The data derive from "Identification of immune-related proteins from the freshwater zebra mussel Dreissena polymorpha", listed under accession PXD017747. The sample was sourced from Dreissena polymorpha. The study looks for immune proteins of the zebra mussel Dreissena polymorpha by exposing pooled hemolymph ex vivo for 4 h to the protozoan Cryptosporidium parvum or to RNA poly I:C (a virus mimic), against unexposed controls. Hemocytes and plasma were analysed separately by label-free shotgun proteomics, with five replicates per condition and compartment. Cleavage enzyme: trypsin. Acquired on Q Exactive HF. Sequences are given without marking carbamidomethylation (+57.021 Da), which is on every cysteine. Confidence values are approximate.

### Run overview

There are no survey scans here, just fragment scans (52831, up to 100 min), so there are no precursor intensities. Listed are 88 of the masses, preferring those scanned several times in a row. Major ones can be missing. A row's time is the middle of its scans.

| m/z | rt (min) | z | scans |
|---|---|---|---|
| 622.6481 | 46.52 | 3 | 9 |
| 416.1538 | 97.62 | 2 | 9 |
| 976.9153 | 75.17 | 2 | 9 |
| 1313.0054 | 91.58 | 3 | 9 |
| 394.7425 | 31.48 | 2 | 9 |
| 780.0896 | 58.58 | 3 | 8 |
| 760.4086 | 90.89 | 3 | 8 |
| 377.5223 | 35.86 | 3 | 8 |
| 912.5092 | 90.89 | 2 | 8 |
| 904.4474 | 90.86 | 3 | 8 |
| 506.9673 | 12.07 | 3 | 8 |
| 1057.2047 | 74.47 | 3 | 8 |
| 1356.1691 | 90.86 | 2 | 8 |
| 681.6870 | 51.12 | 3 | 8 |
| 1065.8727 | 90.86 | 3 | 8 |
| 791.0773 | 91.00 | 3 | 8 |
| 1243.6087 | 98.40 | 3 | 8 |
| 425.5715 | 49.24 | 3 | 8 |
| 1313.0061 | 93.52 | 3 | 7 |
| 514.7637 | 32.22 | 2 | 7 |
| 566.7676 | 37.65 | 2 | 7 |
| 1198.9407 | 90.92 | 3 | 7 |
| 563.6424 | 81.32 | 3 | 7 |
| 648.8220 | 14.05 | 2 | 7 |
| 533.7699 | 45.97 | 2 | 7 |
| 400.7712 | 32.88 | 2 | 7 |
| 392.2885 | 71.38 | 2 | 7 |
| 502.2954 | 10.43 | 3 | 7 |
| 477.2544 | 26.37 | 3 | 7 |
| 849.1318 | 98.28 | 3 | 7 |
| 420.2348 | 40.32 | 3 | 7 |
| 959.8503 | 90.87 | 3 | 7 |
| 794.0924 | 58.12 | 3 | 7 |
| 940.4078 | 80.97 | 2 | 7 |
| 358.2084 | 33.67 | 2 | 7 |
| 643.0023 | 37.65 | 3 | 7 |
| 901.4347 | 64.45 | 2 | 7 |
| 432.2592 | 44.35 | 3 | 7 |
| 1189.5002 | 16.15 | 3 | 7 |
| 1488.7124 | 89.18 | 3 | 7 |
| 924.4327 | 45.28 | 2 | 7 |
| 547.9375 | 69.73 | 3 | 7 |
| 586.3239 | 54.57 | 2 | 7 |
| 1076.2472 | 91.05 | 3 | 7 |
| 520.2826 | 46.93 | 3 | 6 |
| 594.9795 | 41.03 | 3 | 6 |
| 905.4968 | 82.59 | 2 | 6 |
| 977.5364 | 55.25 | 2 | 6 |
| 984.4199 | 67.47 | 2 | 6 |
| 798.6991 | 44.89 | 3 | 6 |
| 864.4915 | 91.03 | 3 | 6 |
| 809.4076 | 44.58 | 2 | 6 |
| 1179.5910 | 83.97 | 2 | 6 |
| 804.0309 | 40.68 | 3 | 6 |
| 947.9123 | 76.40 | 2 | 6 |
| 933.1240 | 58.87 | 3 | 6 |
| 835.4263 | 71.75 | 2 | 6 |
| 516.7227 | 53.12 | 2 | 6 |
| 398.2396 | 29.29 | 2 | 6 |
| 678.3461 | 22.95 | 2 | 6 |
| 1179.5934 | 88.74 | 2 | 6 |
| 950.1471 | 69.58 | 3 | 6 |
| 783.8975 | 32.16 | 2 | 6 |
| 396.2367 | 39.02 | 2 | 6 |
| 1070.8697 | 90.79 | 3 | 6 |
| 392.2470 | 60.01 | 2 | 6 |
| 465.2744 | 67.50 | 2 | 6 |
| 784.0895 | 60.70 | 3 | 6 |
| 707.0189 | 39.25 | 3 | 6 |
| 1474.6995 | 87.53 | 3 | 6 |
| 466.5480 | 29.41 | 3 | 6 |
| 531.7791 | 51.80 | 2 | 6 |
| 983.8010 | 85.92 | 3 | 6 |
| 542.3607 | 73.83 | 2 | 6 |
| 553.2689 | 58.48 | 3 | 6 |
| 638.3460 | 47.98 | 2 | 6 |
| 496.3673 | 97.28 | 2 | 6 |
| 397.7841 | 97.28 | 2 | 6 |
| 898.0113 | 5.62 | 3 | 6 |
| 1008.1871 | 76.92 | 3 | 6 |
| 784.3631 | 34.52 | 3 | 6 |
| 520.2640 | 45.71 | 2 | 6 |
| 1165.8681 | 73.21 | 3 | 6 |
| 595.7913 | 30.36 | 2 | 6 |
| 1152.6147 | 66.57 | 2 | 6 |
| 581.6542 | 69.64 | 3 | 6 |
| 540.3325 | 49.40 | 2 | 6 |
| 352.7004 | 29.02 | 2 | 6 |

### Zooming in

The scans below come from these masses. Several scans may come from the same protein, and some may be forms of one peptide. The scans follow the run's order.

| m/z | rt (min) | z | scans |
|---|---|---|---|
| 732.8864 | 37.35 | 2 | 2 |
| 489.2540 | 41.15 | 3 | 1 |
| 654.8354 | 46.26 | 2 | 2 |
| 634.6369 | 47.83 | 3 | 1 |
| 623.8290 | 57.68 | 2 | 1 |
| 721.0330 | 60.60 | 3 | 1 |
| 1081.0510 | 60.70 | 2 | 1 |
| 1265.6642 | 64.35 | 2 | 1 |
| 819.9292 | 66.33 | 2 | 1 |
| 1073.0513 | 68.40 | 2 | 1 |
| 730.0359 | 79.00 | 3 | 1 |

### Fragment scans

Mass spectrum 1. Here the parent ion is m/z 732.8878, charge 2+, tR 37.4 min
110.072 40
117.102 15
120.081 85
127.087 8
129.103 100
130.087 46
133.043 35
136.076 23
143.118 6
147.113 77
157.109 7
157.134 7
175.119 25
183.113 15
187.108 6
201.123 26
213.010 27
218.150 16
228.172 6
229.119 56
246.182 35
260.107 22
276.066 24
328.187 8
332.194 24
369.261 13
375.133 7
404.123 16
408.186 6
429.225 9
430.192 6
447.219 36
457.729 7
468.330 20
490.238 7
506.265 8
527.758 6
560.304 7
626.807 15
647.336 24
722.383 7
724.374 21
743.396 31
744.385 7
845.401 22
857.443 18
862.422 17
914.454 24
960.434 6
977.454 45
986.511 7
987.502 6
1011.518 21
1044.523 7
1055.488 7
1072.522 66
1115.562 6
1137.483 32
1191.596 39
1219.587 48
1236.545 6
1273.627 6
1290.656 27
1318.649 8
Annotation: 147.113 (y1), 246.182 (y2), 722.383 (y7), 369.261 (b3), 468.330 (b4), 743.396 (b6), 857.443 (b7), 429.225 (b7 2+), 914.454 (b8), 457.729 (b8 2+), 1072.522 (b10), 1219.587 (b11), 1318.649 (b12), 129.103 (y1-H2O), 130.087 (y1-NH3), 228.172 (y2-H2O), 1191.596 (y11-H2O), 1290.656 (y12-H2O), 1055.488 (b10-NH3), 527.758 (b10-H2O 2+), 1044.523 (a10), 724.374 (parent-NH3 2+), 260.107 (int. VC), 276.066 (int. CD), 375.133 (int. VCD), 120.081 (Imm-F), 133.043 (Imm-C(cam))
Sequence: RVIVCDNGTGFVK, 99%
Source protein: Actin-related protein 2 (DPMN_071390, A0A9D3Z2V3)

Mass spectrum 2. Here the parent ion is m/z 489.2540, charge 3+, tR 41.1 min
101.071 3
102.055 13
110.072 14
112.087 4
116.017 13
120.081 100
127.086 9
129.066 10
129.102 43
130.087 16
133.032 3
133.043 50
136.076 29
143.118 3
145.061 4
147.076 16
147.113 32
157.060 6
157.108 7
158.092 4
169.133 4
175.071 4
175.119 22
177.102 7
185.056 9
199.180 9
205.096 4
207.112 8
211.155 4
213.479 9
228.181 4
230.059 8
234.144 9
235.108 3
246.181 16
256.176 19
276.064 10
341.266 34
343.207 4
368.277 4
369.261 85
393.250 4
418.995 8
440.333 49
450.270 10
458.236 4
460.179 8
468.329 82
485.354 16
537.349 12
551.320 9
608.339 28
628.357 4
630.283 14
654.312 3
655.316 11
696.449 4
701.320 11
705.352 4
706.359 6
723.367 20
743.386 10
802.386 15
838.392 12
Relative to scan 1, this peptide measures about 0.98 Da heavier. The peaks in common include that scan's b3, b4, b6, y1 and y2. Moved by the same mass: scan 1's y7 to 723.367.
Annotation: 147.113 (y1), 246.181 (y2), 393.250 (y3), 450.270 (y4), 551.320 (y5), 608.339 (y6), 723.367 (y7), 838.392 (y8), 256.176 (b2), 369.261 (b3), 468.329 (b4), 628.357 (b5), 743.386 (b6), 129.102 (y1-H2O), 130.087 (y1-NH3), 705.352 (y7-H2O), 120.081 (b2-NH3 2+), 228.181 (a2), 341.266 (a3), 440.333 (a4), 177.102 (int. GF-CO), 205.096 (int. GF), 276.064 (int. CD), 112.087 (Imm-R-NH3), 133.043 (Imm-C(cam))
Sequence: RVIVCDN(deam)GTGFVK, 99%
Source protein: Actin-related protein 2 (DPMN_071390, A0A9D3Z2V3)

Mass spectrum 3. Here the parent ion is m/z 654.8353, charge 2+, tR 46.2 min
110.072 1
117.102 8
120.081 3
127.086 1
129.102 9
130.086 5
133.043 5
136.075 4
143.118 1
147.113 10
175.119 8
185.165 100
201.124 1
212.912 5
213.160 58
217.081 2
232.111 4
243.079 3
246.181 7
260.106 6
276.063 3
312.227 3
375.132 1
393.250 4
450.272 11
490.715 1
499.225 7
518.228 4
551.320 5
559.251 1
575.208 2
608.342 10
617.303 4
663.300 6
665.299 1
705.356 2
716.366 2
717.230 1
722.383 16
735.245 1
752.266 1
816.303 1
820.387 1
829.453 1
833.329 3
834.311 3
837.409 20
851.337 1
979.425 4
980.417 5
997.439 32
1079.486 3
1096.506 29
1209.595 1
Relative to scan 1, this peptide measures about 156.11 Da lighter. Shared peaks include scan 1's y1, y2 and y7. Moved by the same mass: scan 1's b3 to 213.160 (b2 here), b4 to 312.227 (b3 here).
Annotation: 147.113 (y1), 246.181 (y2), 393.250 (y3), 450.272 (y4), 551.320 (y5), 608.342 (y6), 722.383 (y7), 837.409 (y8), 997.439 (y9), 499.225 (y9 2+), 1096.506 (y10), 1209.595 (y11), 213.160 (b2), 312.227 (b3), 129.102 (y1-H2O), 130.086 (y1-NH3), 705.356 (y7-NH3), 820.387 (y8-NH3), 979.425 (y9-H2O), 980.417 (y9-NH3), 490.715 (y9-NH3 2+), 1079.486 (y10-NH3), 185.165 (a2), 232.111 (int. VC-CO), 260.106 (int. VC), 276.063 (int. CD), 375.132 (int. VCD), 120.081 (Imm-F), 133.043 (Imm-C(cam))
Sequence: VIVCDNGTGFVK, 99%
Source protein: Actin-related protein 2 (DPMN_071390, A0A9D3Z2V3)

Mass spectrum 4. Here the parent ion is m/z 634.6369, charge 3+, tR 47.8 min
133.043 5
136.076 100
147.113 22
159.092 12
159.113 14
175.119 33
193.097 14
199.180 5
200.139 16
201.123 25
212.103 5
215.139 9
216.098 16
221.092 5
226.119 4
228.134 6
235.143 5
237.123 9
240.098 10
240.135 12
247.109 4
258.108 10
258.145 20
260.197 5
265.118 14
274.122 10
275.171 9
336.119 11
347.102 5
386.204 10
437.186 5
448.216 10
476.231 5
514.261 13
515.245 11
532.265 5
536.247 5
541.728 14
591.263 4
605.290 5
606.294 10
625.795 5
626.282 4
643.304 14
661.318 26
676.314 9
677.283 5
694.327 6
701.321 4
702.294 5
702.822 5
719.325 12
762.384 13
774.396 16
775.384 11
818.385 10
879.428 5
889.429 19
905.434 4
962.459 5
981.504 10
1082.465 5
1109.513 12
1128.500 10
Annotation: 147.113 (y1), 275.171 (y2), 532.265 (y4), 661.318 (y5), 774.396 (y6), 889.429 (y7), 1109.513 (y9), 258.145 (b2), 694.327 (b5), 1128.500 (b9), 386.204 (y3-H2O), 514.261 (y4-H2O), 515.245 (y4-NH3), 643.304 (y5-H2O), 240.135 (b2-H2O), 676.314 (b5-H2O), 775.384 (b6-H2O), 193.097 (int. GY-CO), 221.092 (int. GY), 240.098 (int. EQ-H2O), 258.108 (int. EQ), 274.122 (int. LC), 336.119 (int. GYD), 437.186 (int. LCY), 133.043 (Imm-C(cam)), 136.076 (Imm-Y)
Sequence: EKLCYVGYDIEQEQK, 99%
Source protein: Actin-related protein 2 (DPMN_071390, A0A9D3Z2V3)

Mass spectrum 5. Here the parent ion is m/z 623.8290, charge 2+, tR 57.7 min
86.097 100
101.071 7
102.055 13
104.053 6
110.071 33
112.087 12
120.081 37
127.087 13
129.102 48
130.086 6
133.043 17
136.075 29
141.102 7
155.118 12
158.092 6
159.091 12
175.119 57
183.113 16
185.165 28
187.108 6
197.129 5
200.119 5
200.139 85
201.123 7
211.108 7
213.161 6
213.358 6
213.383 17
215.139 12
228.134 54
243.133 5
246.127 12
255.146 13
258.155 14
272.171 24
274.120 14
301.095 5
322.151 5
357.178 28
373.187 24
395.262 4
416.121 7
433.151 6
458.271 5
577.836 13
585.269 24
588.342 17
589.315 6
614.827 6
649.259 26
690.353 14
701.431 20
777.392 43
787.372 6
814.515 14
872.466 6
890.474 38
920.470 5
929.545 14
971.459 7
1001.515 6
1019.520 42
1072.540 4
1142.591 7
Annotation: 175.119 (y1), 272.171 (y2), 458.271 (y4), 589.315 (y5), 690.353 (y6), 777.392 (y7), 890.474 (y8), 1019.520 (y9), 228.134 (b2), 357.178 (b3), 1072.540 (b10), 158.092 (y1-NH3), 255.146 (y2-NH3), 872.466 (y8-H2O), 1001.515 (y9-H2O), 211.108 (b2-NH3), 200.139 (a2), 614.827 (parent-H2O 2+), 183.113 (int. LS-H2O), 187.108 (int. SV), 197.129 (int. VP), 201.123 (int. LS), 215.139 (int. LE-CO), 243.133 (int. LE), 86.097 (Imm-L/I), 102.055 (Imm-E), 104.053 (Imm-M), 112.087 (Imm-R-NH3)
Sequence: NLELSTMSVPR, 99%
Source protein: Homeobox domain-containing protein (DPMN_163819, A0A9D4EWJ1)

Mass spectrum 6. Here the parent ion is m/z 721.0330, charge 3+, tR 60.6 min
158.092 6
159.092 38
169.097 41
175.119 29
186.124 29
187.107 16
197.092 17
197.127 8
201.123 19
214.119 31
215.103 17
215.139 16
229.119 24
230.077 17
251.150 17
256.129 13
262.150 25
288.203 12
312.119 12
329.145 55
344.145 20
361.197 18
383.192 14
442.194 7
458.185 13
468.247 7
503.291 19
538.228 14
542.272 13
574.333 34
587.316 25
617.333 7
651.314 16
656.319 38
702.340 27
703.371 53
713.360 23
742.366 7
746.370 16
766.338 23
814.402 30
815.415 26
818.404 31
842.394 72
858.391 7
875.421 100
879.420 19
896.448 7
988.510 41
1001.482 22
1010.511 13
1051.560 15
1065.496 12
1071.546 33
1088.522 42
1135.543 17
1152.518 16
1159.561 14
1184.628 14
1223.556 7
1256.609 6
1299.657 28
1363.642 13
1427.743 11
Annotation: 175.119 (y1), 288.203 (y2), 503.291 (y4), 574.333 (y5), 703.371 (y6), 818.404 (y7), 875.421 (y8), 988.510 (y9), 1135.543 (y10), 1363.642 (y12), 746.370 (y13 2+), 214.119 (b2), 329.145 (b3), 158.092 (y1-NH3), 858.391 (y8-NH3), 1071.546 (y10-CH4SO), 1184.628 (y11-CH4SO), 1299.657 (y12-CH4SO), 1427.743 (y13-CH4SO), 197.092 (b2-NH3), 312.119 (b3-NH3), 896.448 (b8-NH3), 186.124 (a2), 344.145 (int. DVE), 458.185 (int. NDVE)
Sequence: VNDVEIKDIM(ox)IGDEASQLR, 99%
Source protein: Actin-related protein 2 (DPMN_071390, A0A9D3Z2V3)
Likely co-fragmented peptide: HLQYGGWPASGEIDIM(ox)ESR [z=3] - 251.150 (b2), 262.150 (y2), 538.228 (y4), 542.272 (b4), 651.314 (y5), 656.319 (b6), 766.338 (y6), 842.394 (b7), 879.420 (y7), 1152.518 (y10), 1223.556 (y11)

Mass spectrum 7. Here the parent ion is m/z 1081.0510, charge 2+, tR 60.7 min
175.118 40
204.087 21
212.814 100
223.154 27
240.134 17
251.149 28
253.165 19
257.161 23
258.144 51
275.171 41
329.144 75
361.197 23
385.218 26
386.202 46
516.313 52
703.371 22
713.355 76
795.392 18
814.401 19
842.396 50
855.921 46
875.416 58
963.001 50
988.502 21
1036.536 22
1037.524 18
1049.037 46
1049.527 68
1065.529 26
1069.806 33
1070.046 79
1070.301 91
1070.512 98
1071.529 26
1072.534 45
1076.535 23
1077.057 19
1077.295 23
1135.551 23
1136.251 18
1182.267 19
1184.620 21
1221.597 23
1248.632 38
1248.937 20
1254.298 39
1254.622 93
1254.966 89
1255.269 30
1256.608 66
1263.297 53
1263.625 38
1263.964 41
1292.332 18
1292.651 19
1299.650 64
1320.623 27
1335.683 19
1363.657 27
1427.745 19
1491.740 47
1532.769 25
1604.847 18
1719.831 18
The same neutral mass as scan 6, at another charge and at about the same time. The peaks in common include that scan's b3, y1, y6, y8, y9, y10 and y12.
Annotation: 175.118 (y1), 703.371 (y6), 875.416 (y8), 988.502 (y9), 1135.551 (y10), 1248.632 (y11), 1363.657 (y12), 1491.740 (y13), 1604.847 (y14), 329.144 (b3), 1184.620 (y11-CH4SO), 1299.650 (y12-CH4SO), 1427.745 (y13-CH4SO), 1049.037 (parent-CH4SO 2+), 1072.534 (parent-NH3 2+)
Sequence: VNDVEIKDIM(ox)IGDEASQLR, 90%
Source protein: Actin-related protein 2 (DPMN_071390, A0A9D3Z2V3)

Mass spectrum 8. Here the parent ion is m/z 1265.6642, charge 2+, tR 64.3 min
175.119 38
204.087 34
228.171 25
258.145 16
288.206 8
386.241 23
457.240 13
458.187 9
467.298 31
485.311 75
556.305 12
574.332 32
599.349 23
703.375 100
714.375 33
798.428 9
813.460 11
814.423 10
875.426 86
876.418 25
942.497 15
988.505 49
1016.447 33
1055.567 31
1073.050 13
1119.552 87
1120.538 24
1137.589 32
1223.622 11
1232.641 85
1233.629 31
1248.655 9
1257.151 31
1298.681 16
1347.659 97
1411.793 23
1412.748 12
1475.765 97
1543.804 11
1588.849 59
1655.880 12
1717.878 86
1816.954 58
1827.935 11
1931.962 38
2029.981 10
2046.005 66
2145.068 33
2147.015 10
Relative to scan 7, this peptide measures about 369.23 Da heavier. Shared peaks include that scan's y1, y6, y8 and y9.
Annotation: 175.119 (y1), 288.206 (y2), 574.332 (y5), 703.375 (y6), 875.426 (y8), 988.505 (y9), 1119.552 (y10), 1232.641 (y11), 1347.659 (y12), 1475.765 (y13), 1588.849 (y14), 1717.878 (y15), 1816.954 (y16), 1931.962 (y17), 2046.005 (y18), 2145.068 (y19), 1073.050 (y19 2+), 258.145 (b3), 386.241 (b4), 485.311 (b5), 599.349 (b6), 714.375 (b7), 813.460 (b8), 942.497 (b9), 1055.567 (b10), 1298.681 (b12), 1411.793 (b13), 1655.880 (b15), 1827.935 (b17), 467.298 (b5-H2O), 1257.151 (parent-NH3 2+), 228.171 (int. VK), 457.240 (int. KVND), 458.187 (int. NDVE)
Sequence: SAVKVNDVEIKDIMIGDEASQLR, 99%
Source protein: Actin-related protein 2 (DPMN_071390, A0A9D3Z2V3)

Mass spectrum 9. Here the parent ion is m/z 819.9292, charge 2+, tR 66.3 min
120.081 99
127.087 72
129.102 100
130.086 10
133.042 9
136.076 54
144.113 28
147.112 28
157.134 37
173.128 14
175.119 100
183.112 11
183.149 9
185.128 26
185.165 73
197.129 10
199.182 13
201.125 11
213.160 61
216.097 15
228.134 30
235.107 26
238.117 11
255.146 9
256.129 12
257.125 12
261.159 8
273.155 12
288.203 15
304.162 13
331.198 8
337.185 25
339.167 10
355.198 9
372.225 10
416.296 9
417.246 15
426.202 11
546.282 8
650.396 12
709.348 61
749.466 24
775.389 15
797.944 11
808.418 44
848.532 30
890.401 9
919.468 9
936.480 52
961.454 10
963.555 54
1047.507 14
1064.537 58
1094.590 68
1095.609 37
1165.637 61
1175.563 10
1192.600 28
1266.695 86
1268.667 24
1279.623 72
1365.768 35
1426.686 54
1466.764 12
Annotation: 175.119 (y1), 304.162 (y2), 417.246 (y3), 546.282 (y4), 709.348 (y5), 808.418 (y6), 936.480 (y7), 1064.537 (y8), 1192.600 (y9), 1279.623 (y10), 1426.686 (y11), 213.160 (b2), 1047.507 (y8-NH3), 1175.563 (y9-NH3), 185.165 (a2), 216.097 (int. SQ), 228.134 (int. QV), 235.107 (int. FS), 257.125 (int. QQ), 261.159 (int. LF), 120.081 (Imm-F), 136.076 (Imm-Y)
Sequence: VLFSQQQVYELER, 99%
Source protein: Homeobox domain-containing protein (DPMN_163819, A0A9D4EWJ1)

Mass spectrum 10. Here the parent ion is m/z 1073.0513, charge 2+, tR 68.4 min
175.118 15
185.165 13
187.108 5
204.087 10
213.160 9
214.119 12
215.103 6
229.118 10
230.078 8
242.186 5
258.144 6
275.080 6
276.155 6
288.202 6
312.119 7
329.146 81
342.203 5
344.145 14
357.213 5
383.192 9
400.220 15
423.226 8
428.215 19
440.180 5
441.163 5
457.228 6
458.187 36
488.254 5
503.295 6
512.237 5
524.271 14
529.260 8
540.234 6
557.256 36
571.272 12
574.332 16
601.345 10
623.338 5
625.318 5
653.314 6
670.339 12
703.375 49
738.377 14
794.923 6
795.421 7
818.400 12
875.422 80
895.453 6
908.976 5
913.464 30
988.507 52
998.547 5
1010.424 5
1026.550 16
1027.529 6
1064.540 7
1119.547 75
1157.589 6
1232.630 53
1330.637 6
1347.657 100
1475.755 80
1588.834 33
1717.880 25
Against scan 6, this peptide measures about 15.99 Da lighter. Shared peaks include scan 6's y1, y2, y4, y5, y6, y7, y8 and y9. Shifted by that mass, divided by the ion's charge: scan 6's y10 to 1119.547, y12 to 1347.657, y13 2+ to 738.377.
Annotation: 175.118 (y1), 288.202 (y2), 503.295 (y4), 574.332 (y5), 703.375 (y6), 818.400 (y7), 875.422 (y8), 988.507 (y9), 1119.547 (y10), 1232.630 (y11), 1347.657 (y12), 1475.755 (y13), 738.377 (y13 2+), 1588.834 (y14), 794.923 (y14 2+), 1717.880 (y15), 908.976 (y16 2+), 214.119 (b2), 329.146 (b3), 428.215 (b4), 557.256 (b5), 670.339 (b6), 913.464 (b8), 1026.550 (b9), 1157.589 (b10), 1330.637 (y12-NH3), 312.119 (b3-NH3), 540.234 (b5-NH3), 653.314 (b6-NH3), 895.453 (b8-H2O), 400.220 (a4), 529.260 (a5), 998.547 (a9), 1064.540 (parent-NH3 2+), 187.108 (int. DV-CO), 215.103 (int. DV), 229.118 (int. VE), 230.078 (int. ND), 242.186 (int. IK), 342.203 (int. VEI), 344.145 (int. DVE), 357.213 (int. IKD), 457.228 (int. DVEI), 458.187 (int. NDVE), 488.254 (int. KDIM), 795.421 (y14 2+ M+1)
Sequence: VNDVEIKDIMIGDEASQLR, 99%
Source protein: Actin-related protein 2 (DPMN_071390, A0A9D3Z2V3)

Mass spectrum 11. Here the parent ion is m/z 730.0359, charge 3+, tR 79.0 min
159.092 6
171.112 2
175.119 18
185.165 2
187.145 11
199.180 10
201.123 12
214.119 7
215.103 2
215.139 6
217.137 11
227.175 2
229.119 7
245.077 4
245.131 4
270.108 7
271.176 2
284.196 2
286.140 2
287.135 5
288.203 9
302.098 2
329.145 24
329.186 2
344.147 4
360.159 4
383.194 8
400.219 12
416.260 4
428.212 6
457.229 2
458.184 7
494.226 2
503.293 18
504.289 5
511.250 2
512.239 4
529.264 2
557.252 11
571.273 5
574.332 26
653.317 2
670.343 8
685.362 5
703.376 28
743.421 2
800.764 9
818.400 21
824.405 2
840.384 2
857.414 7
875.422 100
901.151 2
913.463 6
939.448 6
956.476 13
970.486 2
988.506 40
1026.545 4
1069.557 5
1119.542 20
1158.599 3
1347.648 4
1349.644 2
Against scan 10, the neutral mass is about 43.00 Da heavier. The peaks in common include scan 10's y4, y5, y6, y7, y8, y9, y10 and y12. Moved by the same mass: scan 10's b8 to 956.476, b9 to 1069.557.
Annotation: 175.119 (y1), 288.203 (y2), 416.260 (y3), 503.293 (y4), 574.332 (y5), 703.376 (y6), 818.400 (y7), 875.422 (y8), 988.506 (y9), 1119.542 (y10), 1347.648 (y12), 214.119 (b2), 329.145 (b3), 428.212 (b4), 557.252 (b5), 670.343 (b6), 956.476 (b8), 1069.557 (b9), 271.176 (y2-NH3), 685.362 (y6-H2O), 857.414 (y8-H2O), 970.486 (y9-H2O), 653.317 (b6-NH3), 824.405 (b7-NH3), 939.448 (b8-NH3), 400.219 (a4), 529.264 (a5), 171.112 (int. IG), 201.123 (int. VE-CO), 215.103 (int. DV), 217.137 (int. IM-CO), 229.119 (int. VE), 245.077 (int. DE), 245.131 (int. IM), 286.140 (int. IGD), 287.135 (int. K(carb)D), 302.098 (int. GDE), 344.147 (int. DVE), 360.159 (int. DIM), 457.229 (int. DVEI), 458.184 (int. NDVE)
Sequence: VNDVEIK(carb)DIMIGDEASQLR, 90%
Source protein: Actin-related protein 2 (DPMN_071390, A0A9D3Z2V3)

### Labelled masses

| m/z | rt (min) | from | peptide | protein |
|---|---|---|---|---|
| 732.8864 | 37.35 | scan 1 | RVIVCDNGTGFVK | Actin-related protein 2 (A0A9D3Z2V3) |
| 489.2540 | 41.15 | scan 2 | RVIVCDN(deam)GTGFVK | Actin-related protein 2 (A0A9D3Z2V3) |
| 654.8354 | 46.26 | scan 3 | VIVCDNGTGFVK | Actin-related protein 2 (A0A9D3Z2V3) |
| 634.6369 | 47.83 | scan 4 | EKLCYVGYDIEQEQK | Actin-related protein 2 (A0A9D3Z2V3) |
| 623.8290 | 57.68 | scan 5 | NLELSTMSVPR | Homeobox domain-containing protein (A0A9D4EWJ1) |
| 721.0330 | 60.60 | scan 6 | VNDVEIKDIM(ox)IGDEASQLR | Actin-related protein 2 (A0A9D3Z2V3) |
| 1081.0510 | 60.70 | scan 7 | VNDVEIKDIM(ox)IGDEASQLR | Actin-related protein 2 (A0A9D3Z2V3) |
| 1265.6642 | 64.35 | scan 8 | SAVKVNDVEIKDIMIGDEASQLR | Actin-related protein 2 (A0A9D3Z2V3) |
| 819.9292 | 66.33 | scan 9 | VLFSQQQVYELER | Homeobox domain-containing protein (A0A9D4EWJ1) |
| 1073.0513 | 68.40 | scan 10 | VNDVEIKDIMIGDEASQLR | Actin-related protein 2 (A0A9D3Z2V3) |
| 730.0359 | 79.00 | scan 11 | VNDVEIK(carb)DIMIGDEASQLR | Actin-related protein 2 (A0A9D3Z2V3) |

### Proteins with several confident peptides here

- Scans 1, 2, 3, 4, 6, 7, 8, 10 and 11: 5 peptides of Actin-related protein 2 (DPMN_071390, A0A9D3Z2V3). These scans cover residues 7-19, 43-65 and 218-232 of its 394 residues.
- Scans 5 and 9: 2 peptides of Homeobox domain-containing protein (DPMN_163819, A0A9D4EWJ1). These scans cover residues 244-256 and 302-312 of its 391 residues.